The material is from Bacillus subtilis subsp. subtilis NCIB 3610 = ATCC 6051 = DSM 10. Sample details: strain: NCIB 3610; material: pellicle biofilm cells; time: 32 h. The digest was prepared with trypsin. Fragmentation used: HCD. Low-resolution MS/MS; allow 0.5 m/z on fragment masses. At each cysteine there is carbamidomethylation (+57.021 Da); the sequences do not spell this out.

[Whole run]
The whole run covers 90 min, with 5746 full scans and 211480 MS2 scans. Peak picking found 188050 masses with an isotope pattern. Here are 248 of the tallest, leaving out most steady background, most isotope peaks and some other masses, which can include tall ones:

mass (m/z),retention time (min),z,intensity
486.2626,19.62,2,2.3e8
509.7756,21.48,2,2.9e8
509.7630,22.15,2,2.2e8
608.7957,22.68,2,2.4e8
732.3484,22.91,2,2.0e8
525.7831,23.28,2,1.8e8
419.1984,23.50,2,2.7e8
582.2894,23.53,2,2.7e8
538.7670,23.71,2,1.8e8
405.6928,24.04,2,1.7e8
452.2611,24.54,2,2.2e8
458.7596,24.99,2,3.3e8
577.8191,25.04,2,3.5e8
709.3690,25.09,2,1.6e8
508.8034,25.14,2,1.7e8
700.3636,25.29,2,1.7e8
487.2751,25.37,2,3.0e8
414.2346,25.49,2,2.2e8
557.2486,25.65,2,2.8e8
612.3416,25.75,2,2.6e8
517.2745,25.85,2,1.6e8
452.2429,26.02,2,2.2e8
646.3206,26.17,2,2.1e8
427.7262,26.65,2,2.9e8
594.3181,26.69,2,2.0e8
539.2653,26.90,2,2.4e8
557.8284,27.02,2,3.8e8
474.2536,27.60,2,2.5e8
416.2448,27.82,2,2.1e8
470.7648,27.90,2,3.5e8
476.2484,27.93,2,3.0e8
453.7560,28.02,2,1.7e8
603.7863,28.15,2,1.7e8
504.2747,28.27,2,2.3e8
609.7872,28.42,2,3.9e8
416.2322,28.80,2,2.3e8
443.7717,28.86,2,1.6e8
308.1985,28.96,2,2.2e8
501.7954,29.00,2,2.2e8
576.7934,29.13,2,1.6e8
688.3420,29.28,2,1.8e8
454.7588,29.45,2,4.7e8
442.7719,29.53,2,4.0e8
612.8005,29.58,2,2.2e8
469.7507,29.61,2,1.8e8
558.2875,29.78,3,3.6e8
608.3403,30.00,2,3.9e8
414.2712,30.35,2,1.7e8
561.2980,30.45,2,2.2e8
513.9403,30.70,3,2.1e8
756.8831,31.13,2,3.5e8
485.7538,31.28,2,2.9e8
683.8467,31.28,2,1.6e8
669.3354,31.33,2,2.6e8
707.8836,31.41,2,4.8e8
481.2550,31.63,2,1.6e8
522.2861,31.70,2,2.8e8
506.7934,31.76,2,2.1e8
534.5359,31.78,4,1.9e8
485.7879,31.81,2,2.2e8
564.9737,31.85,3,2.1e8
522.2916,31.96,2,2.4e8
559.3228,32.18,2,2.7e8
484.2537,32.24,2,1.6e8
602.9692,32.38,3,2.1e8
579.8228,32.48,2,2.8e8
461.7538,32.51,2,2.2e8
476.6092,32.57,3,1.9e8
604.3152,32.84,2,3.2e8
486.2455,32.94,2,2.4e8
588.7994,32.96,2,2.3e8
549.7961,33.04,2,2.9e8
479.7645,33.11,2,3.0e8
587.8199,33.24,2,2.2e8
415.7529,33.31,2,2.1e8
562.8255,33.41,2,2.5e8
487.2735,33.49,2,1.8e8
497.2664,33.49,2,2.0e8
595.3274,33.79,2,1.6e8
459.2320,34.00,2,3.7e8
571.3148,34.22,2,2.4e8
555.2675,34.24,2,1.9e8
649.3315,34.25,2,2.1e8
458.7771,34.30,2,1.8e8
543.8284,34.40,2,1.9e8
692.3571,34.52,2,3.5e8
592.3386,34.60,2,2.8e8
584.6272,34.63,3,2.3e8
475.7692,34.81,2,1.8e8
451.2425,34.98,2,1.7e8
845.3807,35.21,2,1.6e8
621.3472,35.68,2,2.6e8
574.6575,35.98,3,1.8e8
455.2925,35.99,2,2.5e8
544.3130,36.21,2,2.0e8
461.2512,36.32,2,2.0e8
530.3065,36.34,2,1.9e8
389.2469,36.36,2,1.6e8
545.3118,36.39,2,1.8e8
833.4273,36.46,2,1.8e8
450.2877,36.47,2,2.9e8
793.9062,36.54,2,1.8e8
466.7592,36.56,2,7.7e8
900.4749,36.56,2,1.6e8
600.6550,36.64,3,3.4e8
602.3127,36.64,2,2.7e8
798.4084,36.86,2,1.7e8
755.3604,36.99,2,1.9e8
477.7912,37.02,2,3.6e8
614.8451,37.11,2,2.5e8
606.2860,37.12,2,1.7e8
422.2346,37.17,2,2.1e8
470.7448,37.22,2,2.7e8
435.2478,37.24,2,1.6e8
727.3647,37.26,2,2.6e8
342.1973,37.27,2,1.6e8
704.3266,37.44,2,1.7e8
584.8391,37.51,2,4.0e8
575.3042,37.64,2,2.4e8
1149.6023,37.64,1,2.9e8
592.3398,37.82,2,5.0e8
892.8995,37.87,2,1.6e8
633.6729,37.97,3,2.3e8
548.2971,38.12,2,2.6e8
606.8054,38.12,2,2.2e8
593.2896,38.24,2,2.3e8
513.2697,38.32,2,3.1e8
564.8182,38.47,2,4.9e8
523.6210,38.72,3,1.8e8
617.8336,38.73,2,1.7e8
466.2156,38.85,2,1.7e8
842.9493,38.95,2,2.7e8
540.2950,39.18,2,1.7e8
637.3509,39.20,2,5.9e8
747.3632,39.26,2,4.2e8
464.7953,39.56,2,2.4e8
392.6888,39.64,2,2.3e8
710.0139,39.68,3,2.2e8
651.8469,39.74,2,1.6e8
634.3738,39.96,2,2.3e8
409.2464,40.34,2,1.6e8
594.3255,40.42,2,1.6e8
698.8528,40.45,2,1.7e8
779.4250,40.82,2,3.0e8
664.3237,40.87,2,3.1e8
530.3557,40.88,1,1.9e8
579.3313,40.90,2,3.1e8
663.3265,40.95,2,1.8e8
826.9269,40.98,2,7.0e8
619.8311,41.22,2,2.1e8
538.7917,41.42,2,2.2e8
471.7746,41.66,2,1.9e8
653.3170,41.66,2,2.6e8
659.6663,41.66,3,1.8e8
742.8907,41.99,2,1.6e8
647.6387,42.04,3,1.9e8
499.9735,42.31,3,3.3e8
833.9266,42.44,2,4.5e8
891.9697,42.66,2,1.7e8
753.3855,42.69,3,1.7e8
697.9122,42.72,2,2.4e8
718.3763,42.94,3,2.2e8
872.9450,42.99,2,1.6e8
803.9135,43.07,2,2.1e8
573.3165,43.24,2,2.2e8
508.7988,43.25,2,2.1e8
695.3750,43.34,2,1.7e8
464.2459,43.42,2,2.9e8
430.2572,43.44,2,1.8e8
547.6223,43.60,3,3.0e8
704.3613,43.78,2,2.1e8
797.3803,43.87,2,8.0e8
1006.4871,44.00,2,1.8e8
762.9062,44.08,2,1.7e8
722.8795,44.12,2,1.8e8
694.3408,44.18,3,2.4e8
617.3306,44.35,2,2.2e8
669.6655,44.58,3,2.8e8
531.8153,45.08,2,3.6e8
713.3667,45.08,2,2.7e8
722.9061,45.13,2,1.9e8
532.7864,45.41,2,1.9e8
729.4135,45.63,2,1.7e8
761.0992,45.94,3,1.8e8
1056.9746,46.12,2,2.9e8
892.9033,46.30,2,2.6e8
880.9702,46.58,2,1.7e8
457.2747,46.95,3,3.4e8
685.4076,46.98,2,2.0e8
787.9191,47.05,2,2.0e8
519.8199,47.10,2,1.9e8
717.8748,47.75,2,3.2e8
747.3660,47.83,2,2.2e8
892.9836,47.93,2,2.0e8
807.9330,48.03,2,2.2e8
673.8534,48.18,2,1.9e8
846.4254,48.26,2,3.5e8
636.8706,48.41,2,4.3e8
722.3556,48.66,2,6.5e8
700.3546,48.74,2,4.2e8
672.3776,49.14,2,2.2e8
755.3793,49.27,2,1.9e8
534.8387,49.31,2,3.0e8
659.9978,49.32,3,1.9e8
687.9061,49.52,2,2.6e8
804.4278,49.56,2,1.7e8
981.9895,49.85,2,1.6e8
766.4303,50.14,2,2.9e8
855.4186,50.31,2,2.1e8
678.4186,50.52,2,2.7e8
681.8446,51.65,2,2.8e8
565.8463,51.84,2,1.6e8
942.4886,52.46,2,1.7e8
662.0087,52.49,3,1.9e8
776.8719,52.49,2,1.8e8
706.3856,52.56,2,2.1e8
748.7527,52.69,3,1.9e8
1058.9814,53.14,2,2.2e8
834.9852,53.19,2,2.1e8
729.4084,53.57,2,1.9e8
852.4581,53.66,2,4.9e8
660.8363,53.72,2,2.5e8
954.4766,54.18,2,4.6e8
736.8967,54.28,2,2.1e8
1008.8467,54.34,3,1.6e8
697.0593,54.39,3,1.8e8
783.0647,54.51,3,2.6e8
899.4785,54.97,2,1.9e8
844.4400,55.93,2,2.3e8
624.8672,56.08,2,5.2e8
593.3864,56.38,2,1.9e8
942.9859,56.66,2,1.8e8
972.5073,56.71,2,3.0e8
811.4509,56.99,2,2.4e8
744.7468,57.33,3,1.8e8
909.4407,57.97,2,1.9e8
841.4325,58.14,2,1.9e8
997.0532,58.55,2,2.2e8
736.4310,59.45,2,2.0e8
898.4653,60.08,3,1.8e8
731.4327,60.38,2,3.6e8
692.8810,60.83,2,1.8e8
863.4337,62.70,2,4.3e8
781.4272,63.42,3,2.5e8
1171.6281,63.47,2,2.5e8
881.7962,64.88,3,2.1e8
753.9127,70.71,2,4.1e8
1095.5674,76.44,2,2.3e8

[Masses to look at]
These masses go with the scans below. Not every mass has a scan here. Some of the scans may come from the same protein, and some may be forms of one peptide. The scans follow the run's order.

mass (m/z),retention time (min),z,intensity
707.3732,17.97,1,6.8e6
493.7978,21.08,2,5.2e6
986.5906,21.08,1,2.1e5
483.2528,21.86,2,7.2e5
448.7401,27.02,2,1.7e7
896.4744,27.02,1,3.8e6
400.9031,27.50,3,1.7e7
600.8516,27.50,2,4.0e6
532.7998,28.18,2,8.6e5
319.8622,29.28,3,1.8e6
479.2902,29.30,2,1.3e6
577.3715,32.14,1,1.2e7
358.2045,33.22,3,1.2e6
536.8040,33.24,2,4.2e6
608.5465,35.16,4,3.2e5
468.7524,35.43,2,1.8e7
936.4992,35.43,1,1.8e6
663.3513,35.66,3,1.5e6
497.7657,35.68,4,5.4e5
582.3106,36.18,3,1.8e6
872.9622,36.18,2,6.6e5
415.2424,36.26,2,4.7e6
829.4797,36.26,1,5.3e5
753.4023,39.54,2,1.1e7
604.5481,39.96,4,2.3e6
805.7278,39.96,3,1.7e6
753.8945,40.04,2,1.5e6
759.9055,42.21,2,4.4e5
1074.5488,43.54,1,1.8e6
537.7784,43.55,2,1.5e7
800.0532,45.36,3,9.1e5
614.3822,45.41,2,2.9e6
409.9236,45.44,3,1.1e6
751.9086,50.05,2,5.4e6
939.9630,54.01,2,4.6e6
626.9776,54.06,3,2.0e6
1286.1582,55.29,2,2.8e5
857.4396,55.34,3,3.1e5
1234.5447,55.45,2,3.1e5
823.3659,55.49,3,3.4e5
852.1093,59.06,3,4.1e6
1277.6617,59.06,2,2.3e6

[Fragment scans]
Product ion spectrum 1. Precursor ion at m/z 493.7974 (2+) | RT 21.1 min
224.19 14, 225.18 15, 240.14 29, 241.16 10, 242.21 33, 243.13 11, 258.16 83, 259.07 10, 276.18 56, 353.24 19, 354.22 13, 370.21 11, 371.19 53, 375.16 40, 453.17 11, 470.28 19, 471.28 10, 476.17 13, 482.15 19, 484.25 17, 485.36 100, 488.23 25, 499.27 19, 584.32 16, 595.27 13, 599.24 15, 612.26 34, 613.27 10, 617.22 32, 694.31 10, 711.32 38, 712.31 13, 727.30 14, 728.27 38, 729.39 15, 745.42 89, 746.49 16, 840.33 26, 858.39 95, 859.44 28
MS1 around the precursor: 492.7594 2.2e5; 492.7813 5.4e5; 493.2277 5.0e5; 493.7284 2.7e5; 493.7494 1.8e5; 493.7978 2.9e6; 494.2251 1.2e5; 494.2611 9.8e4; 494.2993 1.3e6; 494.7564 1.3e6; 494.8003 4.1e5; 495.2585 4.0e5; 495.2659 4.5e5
Putative peptide: KLQEIVEK
P(correct): 0.99
Alternatives: none in contention
Fragment ions:
y(7)	858.39
y(6)	745.42
y(2)	276.18
y(3)	375.16
b(6)	711.32
b(5)	612.26
b(2)	242.21
y(5)	617.22
y(7) isotope	859.44
b(7)	840.33
y(4)	488.23
b(4)-NH3	482.15
b(4)	499.27
b(3)-NH3	353.24
y(4)-H2O	470.28
y(6) isotope	746.49
b(2)-NH3	225.18
y(5)-H2O	599.24
y(6)-H2O	727.30
b(2)-H2O	224.19
b(5)-NH3	595.27
b(6) isotope	712.31
b(3)	370.21
b(5) isotope	613.27
b(6)-NH3	694.31

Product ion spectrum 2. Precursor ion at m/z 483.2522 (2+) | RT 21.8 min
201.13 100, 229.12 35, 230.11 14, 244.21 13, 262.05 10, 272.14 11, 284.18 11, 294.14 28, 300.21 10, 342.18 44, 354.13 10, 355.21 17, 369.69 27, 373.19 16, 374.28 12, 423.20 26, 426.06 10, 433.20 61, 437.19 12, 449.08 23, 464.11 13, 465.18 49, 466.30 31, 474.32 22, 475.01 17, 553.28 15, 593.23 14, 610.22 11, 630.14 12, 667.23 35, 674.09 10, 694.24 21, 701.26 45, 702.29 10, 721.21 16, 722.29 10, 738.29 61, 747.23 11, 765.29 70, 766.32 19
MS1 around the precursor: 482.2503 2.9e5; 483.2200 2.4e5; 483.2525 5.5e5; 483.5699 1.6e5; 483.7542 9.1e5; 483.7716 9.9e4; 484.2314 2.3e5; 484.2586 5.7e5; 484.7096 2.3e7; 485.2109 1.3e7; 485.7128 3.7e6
Putative peptide: SIATEAVM[+15.9949]K
P(correct): 0.99
Alternatives: none in contention
Fragment ions:
b(2)	201.13
y(7)	765.29
y(2)	294.14
precursor-H2O(2+)	474.32
y(6)	694.24
y(7) isotope	766.32
b(4)-H2O	355.21
b(4)	373.19
y(5)	593.23
a(3)	244.21
y(4)	464.11
b(3)	272.14

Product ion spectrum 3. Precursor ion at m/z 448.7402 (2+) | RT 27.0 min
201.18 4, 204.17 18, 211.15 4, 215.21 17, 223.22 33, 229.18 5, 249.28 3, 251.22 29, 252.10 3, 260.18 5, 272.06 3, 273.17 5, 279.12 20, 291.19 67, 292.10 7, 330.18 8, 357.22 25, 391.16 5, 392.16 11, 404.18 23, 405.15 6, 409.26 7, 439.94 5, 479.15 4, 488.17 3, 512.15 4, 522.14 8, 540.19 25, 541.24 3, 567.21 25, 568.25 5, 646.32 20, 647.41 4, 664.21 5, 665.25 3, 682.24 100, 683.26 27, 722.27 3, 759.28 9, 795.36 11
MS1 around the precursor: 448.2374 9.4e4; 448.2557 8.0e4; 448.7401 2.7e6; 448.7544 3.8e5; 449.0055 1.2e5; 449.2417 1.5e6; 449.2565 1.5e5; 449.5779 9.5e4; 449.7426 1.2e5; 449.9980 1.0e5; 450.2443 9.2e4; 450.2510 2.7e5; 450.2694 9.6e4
Putative peptide: TLDYISGK
P(correct): 0.99
Alternatives: none in contention
Fragment ions:
y(6)	682.24
y(3)	291.19
y(6) isotope	683.26
y(5)	567.21
y(4)	404.18
y(2)	204.17
b(2)	215.21
y(7)	795.36
b(3)	330.18
y(4) isotope	405.15
y(3)-H2O	273.17
y(6)-H2O	664.21
y(5) isotope	568.25

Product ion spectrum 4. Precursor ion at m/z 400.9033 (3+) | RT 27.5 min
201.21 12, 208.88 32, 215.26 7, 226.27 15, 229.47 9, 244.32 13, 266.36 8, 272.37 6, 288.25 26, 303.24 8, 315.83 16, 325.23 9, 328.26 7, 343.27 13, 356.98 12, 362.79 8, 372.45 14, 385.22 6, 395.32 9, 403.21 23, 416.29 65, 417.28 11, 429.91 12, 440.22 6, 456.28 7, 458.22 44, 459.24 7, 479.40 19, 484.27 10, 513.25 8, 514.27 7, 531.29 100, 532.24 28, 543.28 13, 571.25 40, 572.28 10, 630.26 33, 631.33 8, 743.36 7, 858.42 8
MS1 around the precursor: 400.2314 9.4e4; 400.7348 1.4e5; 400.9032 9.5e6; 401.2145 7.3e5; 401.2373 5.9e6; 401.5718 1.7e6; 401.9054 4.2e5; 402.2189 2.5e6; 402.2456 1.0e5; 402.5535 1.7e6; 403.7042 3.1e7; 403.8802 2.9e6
Putative peptide: DKVDIVDLRK
P(correct): 0.99
Alternatives: none in contention
Fragment ions:
y(4)	531.29
y(3)	416.29
b(4)	458.22
b(5)	571.25
y(5)	630.26
y(3)(2+)	208.88
y(4) isotope	532.24
y(8)(2+)	479.40
y(5)(2+)	315.83
y(6)(2+)	372.45
b(2)	244.32
b(3)	343.27
y(9)(2+)	543.28
y(7)(2+)	429.91
y(3) isotope	417.28
b(5) isotope	572.28
b(3)-H2O	325.23
b(4)(2+)	229.47
y(9)(3+)	362.79
y(5) isotope	631.33
y(7)	858.42
y(4)-H2O	513.25
y(4)(2+)	266.36
y(2)	303.24
b(4) isotope	459.24
y(6)	743.36
b(4)-H2O	440.22

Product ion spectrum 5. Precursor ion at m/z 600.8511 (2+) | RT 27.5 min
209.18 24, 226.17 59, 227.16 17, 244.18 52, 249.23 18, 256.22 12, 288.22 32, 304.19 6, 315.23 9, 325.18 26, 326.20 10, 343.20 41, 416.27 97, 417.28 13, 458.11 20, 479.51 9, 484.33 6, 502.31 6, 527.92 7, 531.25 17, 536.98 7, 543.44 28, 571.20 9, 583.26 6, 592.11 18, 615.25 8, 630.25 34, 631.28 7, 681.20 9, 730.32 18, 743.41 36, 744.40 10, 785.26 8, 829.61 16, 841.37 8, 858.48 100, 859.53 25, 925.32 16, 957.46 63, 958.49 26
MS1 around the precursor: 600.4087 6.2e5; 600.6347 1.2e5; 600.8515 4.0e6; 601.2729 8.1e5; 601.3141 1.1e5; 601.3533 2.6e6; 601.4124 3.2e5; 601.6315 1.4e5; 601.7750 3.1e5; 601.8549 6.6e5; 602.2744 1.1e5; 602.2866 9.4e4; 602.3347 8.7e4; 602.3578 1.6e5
Same neutral mass as scan 4, at another charge and at about the same time. The peaks in common include that scan's b(5), y(3), y(4), y(5), y(6), y(7), y(8)(2+) and y(9)(2+).
Putative peptide: DKVDIVDLRK
P(correct): 0.99
Alternatives: none in contention
Fragment ions:
y(7)	858.48
y(3)	416.27
y(8)	957.46
b(2)-H2O	226.17
b(2)	244.18
b(3)	343.20
y(6)	743.41
y(5)	630.25
y(9)(2+)	543.44
b(3)-H2O	325.18
y(8) isotope	958.49
y(7) isotope	859.53
b(4)	458.11
precursor-H2O(2+)	592.11
y(4)	531.25
y(3) isotope	417.28
y(6) isotope	744.40
a(3)	315.23
y(8)(2+)	479.51
b(5)	571.20
y(7)-NH3	841.37
b(7)	785.26
y(5) isotope	631.28
b(9)(2+)	527.92

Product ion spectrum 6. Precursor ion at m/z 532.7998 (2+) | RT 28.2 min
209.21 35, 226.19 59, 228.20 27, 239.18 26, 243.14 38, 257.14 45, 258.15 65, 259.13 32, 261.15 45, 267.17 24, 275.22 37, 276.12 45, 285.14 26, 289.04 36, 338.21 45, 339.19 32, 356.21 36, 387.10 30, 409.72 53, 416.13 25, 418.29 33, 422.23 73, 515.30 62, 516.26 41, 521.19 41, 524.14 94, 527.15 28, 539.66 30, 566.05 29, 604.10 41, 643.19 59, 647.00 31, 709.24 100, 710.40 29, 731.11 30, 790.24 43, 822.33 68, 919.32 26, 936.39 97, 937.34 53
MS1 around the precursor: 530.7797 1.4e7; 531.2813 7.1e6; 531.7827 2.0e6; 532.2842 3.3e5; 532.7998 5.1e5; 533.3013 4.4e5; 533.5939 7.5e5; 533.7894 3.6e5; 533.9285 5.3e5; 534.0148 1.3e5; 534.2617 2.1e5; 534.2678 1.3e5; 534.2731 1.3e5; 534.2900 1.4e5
Putative peptide: KNIGMVFQK
P(correct): 0.99
Alternatives: none in contention
Fragment ions:
y(6)	709.24
y(8)	936.39
y(3)	422.23
y(7)	822.33
b(6)	643.19
y(8) isotope	937.34
y(2)-H2O	257.14
y(4)(2+)	261.15
b(3)-H2O	338.21
b(7)	790.24
y(4)	521.19
b(2)	243.14
y(2)	275.22
b(3)	356.21
y(6) isotope	710.40
b(5)-NH3	527.15
y(8)-NH3	919.32

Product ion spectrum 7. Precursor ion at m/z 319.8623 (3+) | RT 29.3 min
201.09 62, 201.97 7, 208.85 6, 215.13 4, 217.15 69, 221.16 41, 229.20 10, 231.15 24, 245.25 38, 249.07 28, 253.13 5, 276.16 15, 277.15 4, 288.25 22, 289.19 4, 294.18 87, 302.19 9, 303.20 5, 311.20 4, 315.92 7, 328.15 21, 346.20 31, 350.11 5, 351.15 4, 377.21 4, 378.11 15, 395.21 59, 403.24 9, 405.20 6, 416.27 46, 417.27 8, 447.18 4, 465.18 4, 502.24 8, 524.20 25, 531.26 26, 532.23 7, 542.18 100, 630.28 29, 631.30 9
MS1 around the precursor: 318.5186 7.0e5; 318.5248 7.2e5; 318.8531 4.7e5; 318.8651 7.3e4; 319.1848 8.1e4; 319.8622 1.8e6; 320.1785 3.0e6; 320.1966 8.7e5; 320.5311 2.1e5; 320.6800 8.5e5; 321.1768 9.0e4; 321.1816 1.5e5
Relative to scan 5, this peptide measures about 243.12 Da lighter. The peaks in common include scan 5's y(3), y(4) and y(5). Moved by the same mass: scan 5's b(4) to 215.13 (b(2) here), b(5) to 328.15 (b(3) here), b(7) to 542.18 (b(5) here).
Putative peptide: VDIVDLRK
P(correct): 0.95
Alternatives: none in contention
Fragment ions:
b(5)	542.18
y(3)	416.27
y(5)	630.28
y(4)	531.26
b(5)-H2O	524.20
b(3)	328.15
y(5) isotope	631.30
y(3) isotope	417.27
y(4) isotope	532.23
b(2)	215.13

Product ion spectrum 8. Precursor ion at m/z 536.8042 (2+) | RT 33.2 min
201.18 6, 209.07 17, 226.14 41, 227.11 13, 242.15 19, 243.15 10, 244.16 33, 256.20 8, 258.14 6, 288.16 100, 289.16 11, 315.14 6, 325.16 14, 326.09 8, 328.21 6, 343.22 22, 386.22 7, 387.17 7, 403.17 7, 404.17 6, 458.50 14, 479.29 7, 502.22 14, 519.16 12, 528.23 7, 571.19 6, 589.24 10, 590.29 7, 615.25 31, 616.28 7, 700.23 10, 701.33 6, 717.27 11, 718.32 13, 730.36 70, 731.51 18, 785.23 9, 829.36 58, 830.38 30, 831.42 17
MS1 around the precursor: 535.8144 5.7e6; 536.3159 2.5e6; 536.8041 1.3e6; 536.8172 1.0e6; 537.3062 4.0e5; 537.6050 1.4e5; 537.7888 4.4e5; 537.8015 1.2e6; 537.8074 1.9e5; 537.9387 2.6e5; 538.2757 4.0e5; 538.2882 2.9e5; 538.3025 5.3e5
Against scan 5, the neutral mass is about 128.09 Da lighter. Shared peaks include that scan's b(2), b(3), b(5) and b(7). Shifted by that mass: that scan's y(3) to 288.16 (y(2) here), y(4) to 403.17 (y(3) here), y(5) to 502.22 (y(4) here), y(6) to 615.25 (y(5) here), y(7) to 730.36 (y(6) here).
Putative peptide: DKVDIVDLR
P(correct): 0.99
Alternatives: none in contention
Fragment ions:
y(2)	288.16
y(6)	730.36
y(7)	829.36
b(2)-H2O	226.14
b(2)	244.16
y(5)	615.25
y(7) isotope	830.38
b(3)	343.22
y(6) isotope	731.51
y(4)	502.22
b(3)-H2O	325.16
b(7)	785.23
y(3)	403.17
y(5) isotope	616.28
y(3)-NH3	386.22
y(8)(2+)	479.29
a(3)	315.14
b(5)	571.19

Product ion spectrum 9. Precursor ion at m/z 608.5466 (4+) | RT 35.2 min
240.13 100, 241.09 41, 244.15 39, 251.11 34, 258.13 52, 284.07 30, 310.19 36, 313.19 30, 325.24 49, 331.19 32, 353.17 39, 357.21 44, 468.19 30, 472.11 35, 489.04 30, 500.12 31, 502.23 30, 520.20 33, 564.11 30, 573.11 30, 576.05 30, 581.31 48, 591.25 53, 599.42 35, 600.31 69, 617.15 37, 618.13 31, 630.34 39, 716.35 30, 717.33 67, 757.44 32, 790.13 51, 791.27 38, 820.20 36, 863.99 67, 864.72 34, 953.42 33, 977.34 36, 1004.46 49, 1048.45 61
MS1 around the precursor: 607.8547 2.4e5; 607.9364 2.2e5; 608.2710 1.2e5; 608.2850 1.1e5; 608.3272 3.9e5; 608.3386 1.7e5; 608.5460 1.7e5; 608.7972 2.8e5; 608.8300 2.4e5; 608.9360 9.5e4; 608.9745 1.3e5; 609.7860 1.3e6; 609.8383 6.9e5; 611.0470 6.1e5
Putative peptide: QEVYQVNGM[+15.9949]NLWYGQHHALK
P(correct): 0.90
Alternatives: none in contention
Fragment ions:
b(2)	258.13
b(3)	357.21
y(8)	953.42
b(4)	520.20
y(3)	331.19
y(12)(2+)	757.44
y(4)	468.19

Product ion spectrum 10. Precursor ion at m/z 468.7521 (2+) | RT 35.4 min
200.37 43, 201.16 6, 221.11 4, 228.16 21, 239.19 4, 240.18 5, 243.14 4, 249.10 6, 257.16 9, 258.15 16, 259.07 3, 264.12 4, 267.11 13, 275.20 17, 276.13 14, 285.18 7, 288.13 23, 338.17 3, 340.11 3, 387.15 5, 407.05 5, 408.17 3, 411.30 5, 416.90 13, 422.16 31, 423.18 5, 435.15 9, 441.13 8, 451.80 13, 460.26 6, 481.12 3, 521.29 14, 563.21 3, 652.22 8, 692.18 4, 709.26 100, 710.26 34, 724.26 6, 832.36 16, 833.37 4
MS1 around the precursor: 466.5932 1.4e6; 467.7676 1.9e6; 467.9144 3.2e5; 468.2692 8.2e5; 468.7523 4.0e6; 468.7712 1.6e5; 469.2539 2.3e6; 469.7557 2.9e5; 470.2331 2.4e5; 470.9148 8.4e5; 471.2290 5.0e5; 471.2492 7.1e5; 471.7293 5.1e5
Compared with scan 6, the neutral mass is about 128.10 Da lighter. Shared peaks include that scan's y(2), y(3), y(4) and y(6). Moved by the same mass: that scan's b(3) to 228.16 (b(2) here).
Putative peptide: NIGMVFQK
P(correct): 0.99
Alternatives: none in contention
Fragment ions:
y(6)	709.26
y(6) isotope	710.26
y(3)	422.16
b(2)	228.16
y(2)	275.20
y(2)-NH3	258.15
y(4)	521.29
b(3)-H2O	267.11
a(3) or y(2)-H2O	257.16
y(5)	652.22
b(3)	285.18
y(3) isotope	423.18

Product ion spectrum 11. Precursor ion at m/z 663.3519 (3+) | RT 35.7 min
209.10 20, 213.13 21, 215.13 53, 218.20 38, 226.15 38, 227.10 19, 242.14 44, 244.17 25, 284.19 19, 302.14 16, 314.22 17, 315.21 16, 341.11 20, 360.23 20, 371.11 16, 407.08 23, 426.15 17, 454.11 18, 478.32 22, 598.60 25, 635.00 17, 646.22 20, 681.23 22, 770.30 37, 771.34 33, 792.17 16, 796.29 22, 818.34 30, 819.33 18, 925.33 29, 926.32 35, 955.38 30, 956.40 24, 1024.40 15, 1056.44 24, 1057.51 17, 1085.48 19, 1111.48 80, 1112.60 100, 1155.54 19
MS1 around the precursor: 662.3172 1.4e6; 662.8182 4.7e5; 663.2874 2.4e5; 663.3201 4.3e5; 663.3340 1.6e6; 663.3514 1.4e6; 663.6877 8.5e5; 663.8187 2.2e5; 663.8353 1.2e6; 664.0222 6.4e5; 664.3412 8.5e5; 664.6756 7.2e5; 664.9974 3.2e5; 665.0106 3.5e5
Putative peptide: DKYTIVIVTHNMQQAAR
P(correct): 0.90
Alternatives: none in contention
Fragment ions:
b(2)-H2O	226.15
y(8)	955.38
y(7)	818.34
b(2)	244.17
y(9)	1056.44
b(3)	407.08
y(8)(2+)	478.32
y(10)	1155.54
y(7) isotope	819.33
y(9) isotope	1057.51
y(11)(2+)	635.00

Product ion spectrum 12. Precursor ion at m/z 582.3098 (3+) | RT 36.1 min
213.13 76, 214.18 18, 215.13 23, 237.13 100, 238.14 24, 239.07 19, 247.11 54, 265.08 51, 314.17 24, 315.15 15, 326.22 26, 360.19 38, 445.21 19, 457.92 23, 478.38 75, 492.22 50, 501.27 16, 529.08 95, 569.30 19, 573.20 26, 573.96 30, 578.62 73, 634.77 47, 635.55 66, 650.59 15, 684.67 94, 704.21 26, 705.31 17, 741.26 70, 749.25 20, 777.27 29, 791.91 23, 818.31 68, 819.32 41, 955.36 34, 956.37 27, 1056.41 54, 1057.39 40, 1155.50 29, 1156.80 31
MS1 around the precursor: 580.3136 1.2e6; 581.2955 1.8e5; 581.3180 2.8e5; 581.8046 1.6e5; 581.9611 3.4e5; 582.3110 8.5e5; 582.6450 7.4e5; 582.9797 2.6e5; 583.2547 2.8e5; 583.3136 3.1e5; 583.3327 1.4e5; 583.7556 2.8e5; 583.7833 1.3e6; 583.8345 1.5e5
Compared with scan 11, the neutral mass is about 243.13 Da lighter. The peaks in common include that scan's y(7), y(8), y(8)(2+), y(9), y(10) and y(11)(2+).
Putative peptide: YTIVIVTHNMQQAAR
P(correct): 0.99
Alternatives: none in contention
Fragment ions:
a(2)	237.13
y(9)(2+)	529.08
y(12)(2+)	684.67
y(8)(2+)	478.38
y(10)(2+)	578.62
y(13)(2+) or b(13)-H2O(2+)	741.26
y(7)	818.31
y(9)	1056.41
b(2)	265.08
y(11)(2+)	634.77
y(7) isotope	819.32
y(9) isotope	1057.39
y(8)	955.36
y(10)	1155.50
y(5)	573.20
y(6)	704.21
y(14)(2+)	791.91
y(10)-H2O(2+)	569.30
y(4)	445.21
b(11)(2+)	650.59

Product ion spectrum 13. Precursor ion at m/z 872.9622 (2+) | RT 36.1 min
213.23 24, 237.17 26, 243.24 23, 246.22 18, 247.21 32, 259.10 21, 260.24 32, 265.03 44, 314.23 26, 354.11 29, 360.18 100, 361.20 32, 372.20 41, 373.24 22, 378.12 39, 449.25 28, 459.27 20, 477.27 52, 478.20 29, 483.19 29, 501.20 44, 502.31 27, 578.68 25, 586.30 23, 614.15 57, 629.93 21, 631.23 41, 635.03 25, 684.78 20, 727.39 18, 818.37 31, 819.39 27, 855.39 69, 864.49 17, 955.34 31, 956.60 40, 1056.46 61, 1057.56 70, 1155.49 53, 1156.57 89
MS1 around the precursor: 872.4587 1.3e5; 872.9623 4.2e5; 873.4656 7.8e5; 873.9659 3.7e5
The same neutral mass as scan 12, at another charge and at about the same time. Recurring here: scan 12's b(2), y(7), y(8), y(9), y(10), y(11)(2+) and y(12)(2+).
Putative peptide: YTIVIVTHNMQQAAR
P(correct): 0.99
Alternatives: none in contention
Fragment ions:
b(3)-H2O	360.18
y(9)	1056.46
y(10)	1155.49
b(4)	477.27
b(2)	265.03
b(3)	378.12
b(3)-H2O isotope	361.20
y(8)	955.34
y(7)	818.37
a(4)	449.25
a(2)	237.17
y(11)(2+)	635.03
b(4)-H2O	459.27
y(12)(2+)	684.78
y(2)	246.22

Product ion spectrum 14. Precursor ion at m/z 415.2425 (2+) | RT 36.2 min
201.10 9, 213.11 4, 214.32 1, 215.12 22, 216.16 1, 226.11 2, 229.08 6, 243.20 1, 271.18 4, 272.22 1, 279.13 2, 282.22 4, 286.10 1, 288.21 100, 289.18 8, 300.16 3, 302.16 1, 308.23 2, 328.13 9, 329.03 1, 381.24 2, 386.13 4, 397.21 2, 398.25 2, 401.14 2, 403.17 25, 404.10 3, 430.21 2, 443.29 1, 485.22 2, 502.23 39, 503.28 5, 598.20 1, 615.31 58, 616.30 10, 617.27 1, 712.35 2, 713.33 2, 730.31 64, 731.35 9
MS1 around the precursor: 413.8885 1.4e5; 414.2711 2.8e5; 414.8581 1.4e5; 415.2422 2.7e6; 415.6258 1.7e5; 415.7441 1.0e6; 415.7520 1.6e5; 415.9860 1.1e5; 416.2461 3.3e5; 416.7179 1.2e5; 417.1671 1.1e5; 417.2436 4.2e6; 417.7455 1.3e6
Compared with scan 7, this peptide measures about 128.09 Da lighter. Shared peaks include that scan's b(2) and b(3). Shifted by that mass: that scan's y(3) to 288.21 (y(2) here), y(4) to 403.17 (y(3) here), y(5) to 502.23 (y(4) here).
Putative peptide: VDIVDLR
P(correct): 0.99
Alternatives: none in contention
Fragment ions:
y(2)	288.21
y(6)	730.31
y(5)	615.31
y(4)	502.23
y(3)	403.17
b(2)	215.12
y(5) isotope	616.30
b(3)	328.13
y(6) isotope	731.35
y(4) isotope	503.28
y(2)-NH3	271.18
y(3)-NH3	386.13
y(3) isotope	404.10
a(3)	300.16
y(5)(2+)	308.23

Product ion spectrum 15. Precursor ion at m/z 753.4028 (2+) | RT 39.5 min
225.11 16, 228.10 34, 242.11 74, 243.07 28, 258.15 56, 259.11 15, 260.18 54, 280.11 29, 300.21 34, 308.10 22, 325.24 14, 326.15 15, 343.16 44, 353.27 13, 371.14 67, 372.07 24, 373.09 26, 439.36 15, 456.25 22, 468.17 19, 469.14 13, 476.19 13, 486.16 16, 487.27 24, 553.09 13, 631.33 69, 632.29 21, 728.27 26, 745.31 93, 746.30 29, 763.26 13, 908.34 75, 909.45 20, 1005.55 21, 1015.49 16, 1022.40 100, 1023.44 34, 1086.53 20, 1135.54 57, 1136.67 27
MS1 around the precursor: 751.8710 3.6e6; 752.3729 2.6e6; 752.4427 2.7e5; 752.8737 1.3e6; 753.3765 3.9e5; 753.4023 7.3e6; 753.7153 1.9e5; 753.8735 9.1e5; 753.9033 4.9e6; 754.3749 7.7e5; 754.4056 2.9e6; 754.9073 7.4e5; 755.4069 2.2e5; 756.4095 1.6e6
Putative peptide: LAGELNYNGSNILK
P(correct): 0.99
Alternatives: none in contention
Fragment ions:
y(9)	1022.40
y(7)	745.31
y(8)	908.34
b(3)	242.11
y(6)	631.33
b(4)	371.14
y(10)	1135.54
y(2)	260.18
a(4)	343.16
y(9) isotope	1023.44
y(7) isotope	746.30
y(10) isotope	1136.67
y(7)-NH3	728.27
y(3) or y(7)(2+)	373.09
y(4)	487.27
b(4) isotope	372.07
a(5)	456.25
y(6) isotope	632.29
y(8) isotope	909.45
b(3)-NH3	225.11
b(4)-H2O	353.27

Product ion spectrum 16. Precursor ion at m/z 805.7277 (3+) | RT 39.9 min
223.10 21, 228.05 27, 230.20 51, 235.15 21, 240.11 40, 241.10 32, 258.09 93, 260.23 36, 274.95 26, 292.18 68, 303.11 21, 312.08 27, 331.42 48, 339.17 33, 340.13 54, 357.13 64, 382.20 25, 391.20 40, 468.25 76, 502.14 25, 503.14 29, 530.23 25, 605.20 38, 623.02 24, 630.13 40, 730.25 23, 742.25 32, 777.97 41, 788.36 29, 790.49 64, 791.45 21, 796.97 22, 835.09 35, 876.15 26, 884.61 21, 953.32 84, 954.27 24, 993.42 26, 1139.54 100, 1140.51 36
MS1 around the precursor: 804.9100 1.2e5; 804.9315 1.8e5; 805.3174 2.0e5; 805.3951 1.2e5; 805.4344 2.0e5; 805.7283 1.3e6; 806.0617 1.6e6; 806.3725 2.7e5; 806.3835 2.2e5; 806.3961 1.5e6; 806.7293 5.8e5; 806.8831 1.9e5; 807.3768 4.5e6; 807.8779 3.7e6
Relative to scan 9, this peptide measures about 16.00 Da lighter. The peaks in common include scan 9's b(2), b(3), y(3), y(4) and y(8).
Putative peptide: QEVYQVNGMNLWYGQHHALK
P(correct): 0.99
Alternatives: none in contention
Fragment ions:
y(9)	1139.54
b(2)	258.09
y(8)	953.32
y(4)	468.25
y(7)	790.49
b(3)	357.13
a(2)	230.20
y(3)	331.42
y(13)(2+)	777.97
b(2)-H2O	240.11
y(5)	605.20
y(2)	260.23
y(9) isotope	1140.51
y(14)(2+)	835.09
b(3)-H2O	339.17
b(4)-NH3	503.14
b(4)-H2O	502.14
y(8) isotope	954.27
b(6)-NH3	730.25
y(15)(2+)	884.61
y(5)(2+)	303.11
y(4)(2+)	235.15
y(7) isotope	791.45

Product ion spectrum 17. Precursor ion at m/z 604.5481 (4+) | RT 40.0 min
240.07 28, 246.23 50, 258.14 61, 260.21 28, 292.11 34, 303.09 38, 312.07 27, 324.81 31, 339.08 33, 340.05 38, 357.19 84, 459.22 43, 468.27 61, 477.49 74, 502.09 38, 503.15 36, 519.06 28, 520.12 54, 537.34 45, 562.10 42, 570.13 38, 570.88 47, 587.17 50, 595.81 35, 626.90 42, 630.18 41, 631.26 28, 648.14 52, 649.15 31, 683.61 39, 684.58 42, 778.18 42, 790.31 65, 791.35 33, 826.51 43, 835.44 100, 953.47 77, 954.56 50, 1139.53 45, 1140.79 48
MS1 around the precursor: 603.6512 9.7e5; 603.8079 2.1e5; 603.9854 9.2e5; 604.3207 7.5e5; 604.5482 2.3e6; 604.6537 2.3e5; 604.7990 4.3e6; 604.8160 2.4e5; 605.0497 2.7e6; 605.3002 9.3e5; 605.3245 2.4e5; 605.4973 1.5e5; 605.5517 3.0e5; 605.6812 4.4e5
Same neutral mass as scan 16, at another charge and at about the same time. Shared peaks include scan 16's b(2), b(3), y(2), y(4), y(7), y(8), y(9) and y(13)(2+).
Putative peptide: QEVYQVNGMNLWYGQHHALK
P(correct): 0.99
Alternatives: none in contention
Fragment ions:
b(3)	357.19
y(8)	953.47
y(7)	790.31
b(2)	258.14
y(4)	468.27
b(4)	520.12
b(5)	648.14
y(8) isotope	954.56
y(9)	1139.53
y(13)(2+)	778.18
y(10)(2+)	626.90
y(7) isotope	791.35
b(2)-H2O	240.07
y(13)(3+)	519.06
y(2)	260.21

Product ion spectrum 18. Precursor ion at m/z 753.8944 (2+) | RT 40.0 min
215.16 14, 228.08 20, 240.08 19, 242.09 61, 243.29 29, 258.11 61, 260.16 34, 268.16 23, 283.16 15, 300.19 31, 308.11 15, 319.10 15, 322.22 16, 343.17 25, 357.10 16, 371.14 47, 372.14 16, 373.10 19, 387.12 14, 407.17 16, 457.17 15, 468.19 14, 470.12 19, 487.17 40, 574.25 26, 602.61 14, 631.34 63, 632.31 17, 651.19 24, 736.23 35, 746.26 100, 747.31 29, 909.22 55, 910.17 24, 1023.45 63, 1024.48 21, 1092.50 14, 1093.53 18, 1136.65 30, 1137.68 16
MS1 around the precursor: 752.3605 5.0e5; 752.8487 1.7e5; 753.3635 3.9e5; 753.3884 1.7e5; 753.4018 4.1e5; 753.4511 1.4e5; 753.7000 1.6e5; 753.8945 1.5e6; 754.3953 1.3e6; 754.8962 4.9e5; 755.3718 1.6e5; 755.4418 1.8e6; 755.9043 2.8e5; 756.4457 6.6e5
Against scan 15, this peptide measures about 0.98 Da heavier. The peaks in common include scan 15's b(3), b(4), y(2), y(4) and y(6).
Putative peptide: LAGELNYN[+0.9840]GSNILK
P(correct): 0.95
Alternatives: none in contention
Fragment ions:
y(7)	746.26
y(9)	1023.45
y(6)	631.34
b(3)	242.09
y(8)	909.22
b(4)	371.14
y(4)	487.17
y(2)	260.16
y(10)	1136.65
y(7) isotope	747.31
y(5)	574.25
a(4)	343.17
y(8) isotope	910.17
y(9) isotope	1024.48
y(3)	373.10
y(6) isotope	632.31
y(10) isotope	1137.68
b(4) isotope	372.14

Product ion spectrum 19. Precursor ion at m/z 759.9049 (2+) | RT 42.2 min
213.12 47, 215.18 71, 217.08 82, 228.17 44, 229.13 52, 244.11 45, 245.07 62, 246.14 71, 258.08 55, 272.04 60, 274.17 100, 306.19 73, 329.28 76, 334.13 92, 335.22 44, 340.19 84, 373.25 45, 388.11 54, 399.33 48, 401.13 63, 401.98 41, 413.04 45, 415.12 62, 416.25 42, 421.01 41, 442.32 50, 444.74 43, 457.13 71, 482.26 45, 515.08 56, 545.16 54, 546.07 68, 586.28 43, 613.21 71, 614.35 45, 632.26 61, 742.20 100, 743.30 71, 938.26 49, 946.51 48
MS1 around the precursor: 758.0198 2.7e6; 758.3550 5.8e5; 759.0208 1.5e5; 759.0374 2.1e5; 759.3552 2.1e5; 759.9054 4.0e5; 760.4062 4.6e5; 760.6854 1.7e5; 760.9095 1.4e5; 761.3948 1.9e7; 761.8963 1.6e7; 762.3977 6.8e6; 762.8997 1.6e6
Putative peptide: TLNLMIQM[+15.9949]TPNVK
P(correct): 0.90
Alternatives: none in contention
Fragment ions:
b(3)	329.28
y(4)	457.13
b(2)	215.18
y(2)	246.14
b(4)	442.32
y(8)	946.51
y(2)-H2O	228.17

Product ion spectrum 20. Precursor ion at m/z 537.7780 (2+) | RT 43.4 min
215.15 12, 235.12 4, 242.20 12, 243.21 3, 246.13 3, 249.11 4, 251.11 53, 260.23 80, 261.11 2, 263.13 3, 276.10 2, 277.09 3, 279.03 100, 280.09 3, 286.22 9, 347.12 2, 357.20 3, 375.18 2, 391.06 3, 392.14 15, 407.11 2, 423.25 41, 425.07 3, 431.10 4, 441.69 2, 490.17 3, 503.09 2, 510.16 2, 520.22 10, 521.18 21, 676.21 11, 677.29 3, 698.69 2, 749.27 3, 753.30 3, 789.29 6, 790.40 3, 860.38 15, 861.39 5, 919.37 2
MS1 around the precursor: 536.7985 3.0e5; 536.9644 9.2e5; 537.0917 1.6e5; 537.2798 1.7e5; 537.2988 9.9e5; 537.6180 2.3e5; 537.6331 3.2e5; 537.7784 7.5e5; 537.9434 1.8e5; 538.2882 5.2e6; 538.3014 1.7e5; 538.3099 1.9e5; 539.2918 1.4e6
Putative peptide: DVALWDEVK
P(correct): 0.90
Alternatives: none in contention
Fragment ions:
y(7)	860.38
b(2)	215.15
y(5)	676.21
b(3)	286.22
y(6)	789.29
y(7) isotope	861.39
y(4)	490.17
y(6) isotope	790.40
y(2)	246.13
y(3)-H2O	357.20
y(5) isotope	677.29
y(3)	375.18

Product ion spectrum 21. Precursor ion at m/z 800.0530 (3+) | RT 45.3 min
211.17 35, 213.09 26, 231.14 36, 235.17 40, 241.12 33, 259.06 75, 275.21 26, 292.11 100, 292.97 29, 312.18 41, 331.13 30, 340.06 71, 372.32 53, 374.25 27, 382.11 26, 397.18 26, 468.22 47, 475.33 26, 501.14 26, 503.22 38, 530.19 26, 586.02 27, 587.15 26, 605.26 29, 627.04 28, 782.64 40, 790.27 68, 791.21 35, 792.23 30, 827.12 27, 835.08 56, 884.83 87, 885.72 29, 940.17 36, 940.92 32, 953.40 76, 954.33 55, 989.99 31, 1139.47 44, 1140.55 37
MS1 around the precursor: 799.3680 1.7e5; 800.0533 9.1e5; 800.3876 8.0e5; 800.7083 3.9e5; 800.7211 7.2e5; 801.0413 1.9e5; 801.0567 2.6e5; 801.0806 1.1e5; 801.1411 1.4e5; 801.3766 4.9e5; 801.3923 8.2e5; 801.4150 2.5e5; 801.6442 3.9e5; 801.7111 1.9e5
Against scan 16, this peptide measures about 17.02 Da lighter. Shared peaks include that scan's y(3), y(4), y(5), y(7), y(8), y(9), y(14)(2+) and y(15)(2+). Shifted by that mass: that scan's b(2) to 241.12, b(3) to 340.06.
Putative peptide: [-17.0265]-QEVYQVNGMNLWYGQHHALK
P(correct): 0.99
Alternatives: none in contention
Fragment ions:
y(15)(2+)	884.83
y(8)	953.40
b(3)	340.06
y(7)	790.27
y(14)(2+)	835.08
y(8) isotope	954.33
y(4)	468.22
y(9)	1139.47
a(3)	312.18
b(4)	503.22
y(9) isotope	1140.55
y(7) isotope	791.21
b(2)	241.12
y(3)	331.13
y(5)	605.26
y(10)(2+)	627.04
a(2)	213.09

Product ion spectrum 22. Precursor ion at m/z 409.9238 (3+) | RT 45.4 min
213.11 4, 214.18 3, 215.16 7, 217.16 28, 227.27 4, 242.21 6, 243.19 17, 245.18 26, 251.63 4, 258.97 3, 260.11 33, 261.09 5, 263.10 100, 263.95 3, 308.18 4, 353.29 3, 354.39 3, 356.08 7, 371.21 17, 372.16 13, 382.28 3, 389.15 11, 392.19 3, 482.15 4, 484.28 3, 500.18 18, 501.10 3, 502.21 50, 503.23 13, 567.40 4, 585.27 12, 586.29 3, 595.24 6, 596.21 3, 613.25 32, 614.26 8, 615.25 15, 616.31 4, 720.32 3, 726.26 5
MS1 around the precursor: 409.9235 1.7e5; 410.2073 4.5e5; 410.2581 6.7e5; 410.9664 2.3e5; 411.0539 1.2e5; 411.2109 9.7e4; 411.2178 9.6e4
Putative peptide: KIEELILELK
P(correct): 0.99
Alternatives: none in contention
Fragment ions:
y(4)	502.21
y(2)	260.11
b(5)	613.25
b(4)	500.18
b(3)	371.21
y(5)	615.25
y(4) isotope	503.23
a(5)	585.27
y(3)	389.15
b(5) isotope	614.26
b(5)-H2O	595.24
b(6)	726.26
b(4)-H2O	482.15
y(5)(2+)	308.18
y(4)(2+)	251.63
y(5) isotope	616.31
b(4) isotope	501.10

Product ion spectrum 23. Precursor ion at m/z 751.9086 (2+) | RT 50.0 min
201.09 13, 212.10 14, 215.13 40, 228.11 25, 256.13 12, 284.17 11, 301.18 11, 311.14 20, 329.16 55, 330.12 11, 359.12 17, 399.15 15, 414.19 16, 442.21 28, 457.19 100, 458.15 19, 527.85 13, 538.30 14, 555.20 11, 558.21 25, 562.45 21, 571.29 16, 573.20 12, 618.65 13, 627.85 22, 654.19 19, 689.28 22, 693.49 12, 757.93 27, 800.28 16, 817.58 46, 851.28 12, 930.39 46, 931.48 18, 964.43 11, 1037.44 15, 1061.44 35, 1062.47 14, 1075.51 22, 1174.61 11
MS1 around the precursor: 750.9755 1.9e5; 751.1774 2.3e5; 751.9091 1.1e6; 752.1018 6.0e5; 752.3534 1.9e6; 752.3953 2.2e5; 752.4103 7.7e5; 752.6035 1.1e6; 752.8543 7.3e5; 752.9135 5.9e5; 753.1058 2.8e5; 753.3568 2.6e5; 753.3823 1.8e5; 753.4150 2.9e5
Relative to scan 19, the neutral mass is about 15.99 Da lighter. Shared peaks include scan 19's b(2), b(3), b(4) and y(4). Moved by the same mass: scan 19's y(8) to 930.39.
Putative peptide: TLNLMIQMTPNVK
P(correct): 0.99
Alternatives: none in contention
Fragment ions:
y(4)	457.19
b(3)	329.16
y(8)	930.39
y(7)	817.58
b(2)	215.13
y(9)	1061.44
b(4)	442.21
y(2)-H2O	228.11
y(5)	558.21
y(6)	689.28
b(3)-H2O	311.14
y(4) isotope	458.15
y(8) isotope	931.48
a(4)	414.19
y(7)-NH3	800.28
y(9) isotope	1062.47
b(5)	573.20
y(10)	1174.61
a(3)	301.18
b(5)-H2O	555.20

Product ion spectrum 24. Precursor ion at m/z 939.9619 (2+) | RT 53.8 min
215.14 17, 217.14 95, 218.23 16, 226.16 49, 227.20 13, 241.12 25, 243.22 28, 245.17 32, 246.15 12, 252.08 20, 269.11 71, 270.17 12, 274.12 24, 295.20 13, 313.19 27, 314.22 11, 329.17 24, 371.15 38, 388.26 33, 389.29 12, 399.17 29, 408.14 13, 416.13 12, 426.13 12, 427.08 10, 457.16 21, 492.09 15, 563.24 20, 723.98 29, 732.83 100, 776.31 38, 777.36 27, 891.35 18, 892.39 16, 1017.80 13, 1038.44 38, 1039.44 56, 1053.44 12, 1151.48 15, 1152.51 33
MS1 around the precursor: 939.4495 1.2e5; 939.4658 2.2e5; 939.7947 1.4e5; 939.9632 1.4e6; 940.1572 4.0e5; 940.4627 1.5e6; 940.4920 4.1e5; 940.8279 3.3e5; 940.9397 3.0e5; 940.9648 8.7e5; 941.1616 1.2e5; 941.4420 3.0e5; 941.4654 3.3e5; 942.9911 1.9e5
Putative peptide: GNPFPQSIFDNVAYGPR
P(correct): 0.99
Alternatives: none in contention
Fragment ions:
y(13)(2+)	732.83
b(3)	269.11
y(7)	776.31
y(9)	1038.44
b(4)-NH3	399.17
a(3)	241.12
y(3)	329.17
b(3)-NH3	252.08
y(5)	563.24
y(8)	891.35
y(4)	492.09
y(10)	1151.48
b(4)	416.13

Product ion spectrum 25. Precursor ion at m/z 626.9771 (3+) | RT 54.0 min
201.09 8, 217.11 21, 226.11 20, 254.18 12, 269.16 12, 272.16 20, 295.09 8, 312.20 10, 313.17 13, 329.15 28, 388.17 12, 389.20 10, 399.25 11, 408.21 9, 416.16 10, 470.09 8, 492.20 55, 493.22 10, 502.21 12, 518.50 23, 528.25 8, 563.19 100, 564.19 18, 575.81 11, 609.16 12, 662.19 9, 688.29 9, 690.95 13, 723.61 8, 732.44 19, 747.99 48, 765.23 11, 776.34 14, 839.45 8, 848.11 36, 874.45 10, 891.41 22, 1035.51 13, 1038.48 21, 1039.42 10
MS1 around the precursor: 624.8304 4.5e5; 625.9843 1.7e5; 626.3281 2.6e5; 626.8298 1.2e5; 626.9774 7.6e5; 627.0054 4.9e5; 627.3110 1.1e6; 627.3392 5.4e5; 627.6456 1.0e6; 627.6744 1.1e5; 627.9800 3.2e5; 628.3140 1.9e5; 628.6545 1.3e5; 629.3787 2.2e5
The same neutral mass as scan 24, in a different charge state and at about the same time. The peaks in common include that scan's b(4), y(3), y(4), y(5), y(7), y(8), y(9) and y(13)(2+).
Putative peptide: GNPFPQSIFDNVAYGPR
P(correct): 0.99
Alternatives: none in contention
Fragment ions:
y(5)	563.19
y(4)	492.20
y(3)	329.15
y(8)	891.41
y(9)	1038.48
y(2)	272.16
y(13)(2+)	732.44
y(5) isotope	564.19
y(7)	776.34
b(3)	269.16
b(11)(2+)	609.16
a(4)	388.17
b(4)	416.16
y(9) isotope	1039.42
y(4) isotope	493.22
y(6)	662.19

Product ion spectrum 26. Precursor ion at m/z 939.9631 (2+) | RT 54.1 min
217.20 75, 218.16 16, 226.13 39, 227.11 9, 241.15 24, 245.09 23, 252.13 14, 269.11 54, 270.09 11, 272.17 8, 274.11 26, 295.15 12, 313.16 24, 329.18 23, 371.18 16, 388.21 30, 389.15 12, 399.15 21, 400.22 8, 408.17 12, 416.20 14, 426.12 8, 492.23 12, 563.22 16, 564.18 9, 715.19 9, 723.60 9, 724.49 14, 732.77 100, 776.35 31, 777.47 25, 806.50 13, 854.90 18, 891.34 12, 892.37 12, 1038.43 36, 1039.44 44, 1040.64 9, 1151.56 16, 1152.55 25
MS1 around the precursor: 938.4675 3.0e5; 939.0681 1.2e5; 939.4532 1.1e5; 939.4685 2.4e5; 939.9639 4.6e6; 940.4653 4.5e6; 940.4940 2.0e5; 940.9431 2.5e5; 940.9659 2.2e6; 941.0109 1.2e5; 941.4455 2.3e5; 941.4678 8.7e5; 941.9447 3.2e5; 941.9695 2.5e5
Same neutral mass as scan 25, at another charge and at about the same time. Recurring here: scan 25's y(2), y(3), y(4), y(5), y(7), y(8), y(9) and y(13)(2+).
Putative peptide: GNPFPQSIFDNVAYGPR
P(correct): 0.99
Alternatives: none in contention
Fragment ions:
y(13)(2+)	732.77
b(3)	269.11
y(9)	1038.43
y(7)	776.35
a(4)	388.21
a(3)	241.15
y(3)	329.18
b(4)-NH3	399.15
y(15)(2+)	854.90
y(5)	563.22
y(10)	1151.56
b(3)-NH3	252.13
b(4)	416.20
y(4)	492.23
y(8)	891.34
y(2)	272.17

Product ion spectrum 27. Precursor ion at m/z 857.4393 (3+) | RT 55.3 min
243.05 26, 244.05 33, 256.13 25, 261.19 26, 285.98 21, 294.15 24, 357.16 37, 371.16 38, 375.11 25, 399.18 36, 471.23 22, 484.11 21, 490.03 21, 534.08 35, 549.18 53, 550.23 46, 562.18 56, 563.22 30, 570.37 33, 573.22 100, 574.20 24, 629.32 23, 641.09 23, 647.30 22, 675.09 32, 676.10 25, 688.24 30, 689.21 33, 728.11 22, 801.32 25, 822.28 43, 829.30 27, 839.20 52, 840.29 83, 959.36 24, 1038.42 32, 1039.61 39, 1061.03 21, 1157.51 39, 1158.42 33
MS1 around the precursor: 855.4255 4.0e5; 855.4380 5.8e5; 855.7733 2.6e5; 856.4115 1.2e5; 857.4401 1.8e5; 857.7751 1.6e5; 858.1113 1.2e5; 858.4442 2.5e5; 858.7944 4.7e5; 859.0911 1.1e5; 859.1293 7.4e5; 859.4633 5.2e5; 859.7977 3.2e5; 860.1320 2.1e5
Putative peptide: ALATNPDILLM[+15.9949]DEPTSALDPISTR
P(correct): 0.90
Alternatives: none in contention
Fragment ions:
y(5)	573.22
y(11)	1157.51
b(4)	357.16
y(11) isotope	1158.42
y(6)	688.24
b(3)	256.13
y(7)	801.32
y(9)	959.36
y(5) isotope	574.20
b(5)	471.23

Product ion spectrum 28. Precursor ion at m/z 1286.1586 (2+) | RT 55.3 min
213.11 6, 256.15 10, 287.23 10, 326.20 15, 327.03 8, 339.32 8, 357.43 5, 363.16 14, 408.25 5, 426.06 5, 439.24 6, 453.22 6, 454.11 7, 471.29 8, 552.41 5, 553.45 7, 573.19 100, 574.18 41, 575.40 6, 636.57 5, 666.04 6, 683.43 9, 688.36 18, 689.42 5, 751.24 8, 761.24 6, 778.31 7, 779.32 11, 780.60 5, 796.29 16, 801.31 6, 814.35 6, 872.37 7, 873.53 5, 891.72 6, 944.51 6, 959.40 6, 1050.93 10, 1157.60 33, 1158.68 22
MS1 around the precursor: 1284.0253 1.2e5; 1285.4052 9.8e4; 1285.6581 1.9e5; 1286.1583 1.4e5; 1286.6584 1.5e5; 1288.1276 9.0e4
Putative peptide: ALATNPDILLM[+15.9949]DEPTSALDPISTR at M+1
P(correct): 0.99
Alternatives: none in contention
Fragment ions:
y(5)	573.19
y(5) isotope	574.18
y(11)	1157.60
y(11) isotope	1158.68
y(6)	688.36
b(8)	796.29
y(3)	363.16
b(8)-NH3	779.32
b(3)	256.15
y(19)(2+)	1050.93
b(7)	683.43
b(5)	471.29
b(4)-H2O	339.32
y(8)	872.37
b(8)-H2O	778.31
b(5)-NH3	454.11
b(5)-H2O	453.22
y(9)	959.40
y(7)	801.31
y(17)(2+)	944.51
y(6) isotope	689.42

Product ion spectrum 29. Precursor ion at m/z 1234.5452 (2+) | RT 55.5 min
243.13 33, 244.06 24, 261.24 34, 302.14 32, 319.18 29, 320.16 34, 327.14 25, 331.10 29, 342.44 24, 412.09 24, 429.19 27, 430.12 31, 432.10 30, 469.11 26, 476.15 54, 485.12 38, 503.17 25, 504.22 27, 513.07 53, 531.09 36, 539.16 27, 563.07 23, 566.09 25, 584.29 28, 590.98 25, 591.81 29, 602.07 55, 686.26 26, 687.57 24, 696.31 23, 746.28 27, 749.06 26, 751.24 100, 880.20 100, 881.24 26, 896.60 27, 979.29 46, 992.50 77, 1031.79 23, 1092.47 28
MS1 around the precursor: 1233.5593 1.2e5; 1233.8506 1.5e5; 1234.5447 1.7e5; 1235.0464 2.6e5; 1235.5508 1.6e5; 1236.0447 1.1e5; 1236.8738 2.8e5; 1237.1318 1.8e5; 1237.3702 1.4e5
Putative peptide: VSDQTAFFYMGELVECDNTNK
P(correct): 0.99
Alternatives: none in contention
Fragment ions:
y(7)	880.20
y(6)	751.24
b(6)	602.07
y(4)	476.15
b(5)-H2O	513.07
y(8)	979.29
b(5)	531.09
y(2)	261.24
y(2)-H2O	243.13
b(3)	302.14
b(4)	430.12
b(6)-H2O	584.29
y(9)	1092.47
b(7)	749.06
y(7) isotope	881.24
y(5)	590.98
a(5)	503.17
b(4)-H2O	412.09

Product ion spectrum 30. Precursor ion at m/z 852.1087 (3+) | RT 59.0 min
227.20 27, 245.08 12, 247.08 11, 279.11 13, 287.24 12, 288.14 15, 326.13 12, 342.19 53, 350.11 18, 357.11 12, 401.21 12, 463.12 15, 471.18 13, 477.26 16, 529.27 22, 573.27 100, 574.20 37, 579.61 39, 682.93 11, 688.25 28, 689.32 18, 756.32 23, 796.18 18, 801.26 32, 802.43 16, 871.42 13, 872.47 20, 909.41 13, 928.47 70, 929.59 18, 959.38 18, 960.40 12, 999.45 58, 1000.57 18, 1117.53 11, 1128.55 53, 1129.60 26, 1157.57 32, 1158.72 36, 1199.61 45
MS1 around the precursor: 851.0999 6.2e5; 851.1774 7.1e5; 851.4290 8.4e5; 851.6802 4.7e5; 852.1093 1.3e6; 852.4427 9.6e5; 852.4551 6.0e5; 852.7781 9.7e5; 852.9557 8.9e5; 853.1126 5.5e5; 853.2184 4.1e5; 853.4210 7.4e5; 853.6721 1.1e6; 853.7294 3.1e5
Relative to scan 27, the neutral mass is about 15.99 Da lighter. Recurring here: scan 27's b(4), b(5), y(5), y(6), y(7), y(9) and y(11).
Putative peptide: ALATNPDILLMDEPTSALDPISTR
P(correct): 0.90
Alternatives: none in contention
Fragment ions:
y(5)	573.27
b(7)(2+)	342.19
y(11)(2+)	579.61
y(5) isotope	574.20
y(11)	1157.57
y(7)	801.26
y(6)	688.25
y(8)	872.47
b(8)	796.18
y(9)	959.38
y(7) isotope	802.43
b(5)	471.18
b(9)	909.41
y(7)(2+)	401.21
b(4)	357.11
y(5)(2+)	287.24
y(9) isotope	960.40

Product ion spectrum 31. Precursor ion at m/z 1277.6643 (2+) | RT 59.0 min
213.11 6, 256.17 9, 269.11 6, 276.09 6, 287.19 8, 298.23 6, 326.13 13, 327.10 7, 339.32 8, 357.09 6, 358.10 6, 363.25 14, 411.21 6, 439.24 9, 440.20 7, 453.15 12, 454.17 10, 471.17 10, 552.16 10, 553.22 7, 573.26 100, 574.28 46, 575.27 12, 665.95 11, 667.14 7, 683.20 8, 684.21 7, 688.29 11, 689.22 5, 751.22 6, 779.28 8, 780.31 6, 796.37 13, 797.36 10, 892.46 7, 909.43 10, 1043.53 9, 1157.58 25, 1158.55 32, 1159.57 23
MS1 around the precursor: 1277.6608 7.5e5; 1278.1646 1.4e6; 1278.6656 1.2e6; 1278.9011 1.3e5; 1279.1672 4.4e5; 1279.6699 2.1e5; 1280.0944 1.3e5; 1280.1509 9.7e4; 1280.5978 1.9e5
Same neutral mass as scan 30, at another charge and at about the same time. The peaks in common include scan 30's b(4), b(5), b(8), b(9), y(5), y(6) and y(11).
Putative peptide: ALATNPDILLMDEPTSALDPISTR
P(correct): 0.90
Alternatives: none in contention
Fragment ions:
y(5)	573.26
y(5) isotope	574.28
y(11)	1157.58
y(3)	363.25
b(8)	796.37
b(5)-H2O	453.15
y(6)	688.29
b(5)	471.17
b(9)	909.43
y(10)-NH3	1043.53
b(3)	256.17
b(8)-NH3	779.28
b(7)	683.20
b(9)-NH3	892.46
y(2)	276.09
b(4)	357.09
y(6) isotope	689.22

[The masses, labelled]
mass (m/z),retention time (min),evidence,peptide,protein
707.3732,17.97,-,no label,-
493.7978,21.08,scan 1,KLQEIVEK,pstB1
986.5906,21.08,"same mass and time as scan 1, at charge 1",KLQEIVEK,pstB1
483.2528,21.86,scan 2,SIATEAVM[+15.9949]K,pstB1
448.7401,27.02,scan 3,TLDYISGK,pstB1
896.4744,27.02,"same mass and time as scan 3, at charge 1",TLDYISGK,pstB1
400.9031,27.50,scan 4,DKVDIVDLRK,pstB1
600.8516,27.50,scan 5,DKVDIVDLRK,pstB1
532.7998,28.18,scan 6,KNIGMVFQK,pstB1
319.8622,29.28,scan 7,VDIVDLRK,pstB1
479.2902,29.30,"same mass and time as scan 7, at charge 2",VDIVDLRK,pstB1
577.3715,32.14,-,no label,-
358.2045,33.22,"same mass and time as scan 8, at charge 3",DKVDIVDLR,pstB1
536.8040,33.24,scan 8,DKVDIVDLR,pstB1
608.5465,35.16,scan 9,QEVYQVNGM[+15.9949]NLWYGQHHALK,pstB1
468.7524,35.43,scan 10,NIGMVFQK,pstB1
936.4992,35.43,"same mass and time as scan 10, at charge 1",NIGMVFQK,pstB1
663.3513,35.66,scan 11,DKYTIVIVTHNMQQAAR,pstB1
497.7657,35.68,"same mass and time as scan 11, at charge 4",DKYTIVIVTHNMQQAAR,pstB1
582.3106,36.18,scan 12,YTIVIVTHNMQQAAR,pstB1
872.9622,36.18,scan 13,YTIVIVTHNMQQAAR,pstB1
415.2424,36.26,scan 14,VDIVDLR,pstB1
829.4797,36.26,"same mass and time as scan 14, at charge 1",VDIVDLR,pstB1
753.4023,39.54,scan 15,LAGELNYNGSNILK,pstB1
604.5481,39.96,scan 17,QEVYQVNGMNLWYGQHHALK,pstB1
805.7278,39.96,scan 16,QEVYQVNGMNLWYGQHHALK,pstB1
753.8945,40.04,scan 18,LAGELNYN[+0.9840]GSNILK,pstB1
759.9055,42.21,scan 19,TLNLMIQM[+15.9949]TPNVK,pstB1
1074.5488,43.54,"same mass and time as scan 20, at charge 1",DVALWDEVK,pstB1
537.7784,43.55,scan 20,DVALWDEVK,pstB1
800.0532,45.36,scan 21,[-17.0265]-QEVYQVNGMNLWYGQHHALK,pstB1
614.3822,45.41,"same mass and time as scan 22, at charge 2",KIEELILELK,pstB1
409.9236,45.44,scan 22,KIEELILELK,pstB1
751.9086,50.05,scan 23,TLNLMIQMTPNVK,pstB1
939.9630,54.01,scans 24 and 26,GNPFPQSIFDNVAYGPR,pstB1
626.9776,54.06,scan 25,GNPFPQSIFDNVAYGPR,pstB1
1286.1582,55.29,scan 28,ALATNPDILLM[+15.9949]DEPTSALDPISTR at M+1,pstB1
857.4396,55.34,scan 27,ALATNPDILLM[+15.9949]DEPTSALDPISTR,pstB1
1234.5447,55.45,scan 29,VSDQTAFFYMGELVECDNTNK,pstB1
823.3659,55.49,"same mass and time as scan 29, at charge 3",VSDQTAFFYMGELVECDNTNK,pstB1
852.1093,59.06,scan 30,ALATNPDILLMDEPTSALDPISTR,pstB1
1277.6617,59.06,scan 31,ALATNPDILLMDEPTSALDPISTR,pstB1

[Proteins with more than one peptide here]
- Scans 1, 2, 3, 4, 5, 6, 7, 8, 9, 10, 11, 12, 13, 14, 15, 16, 17, 18, 19, 20, 21, 22, 23, 24, 25, 26, 27, 28, 29, 30 and 31: 19 peptides of Phosphate import ATP-binding protein PstB 1 (pstB1, P46342). These scans cover residues 2-30, 58-119, 128-135, 139-147, 170-241 and 251-258 of its 260 residues.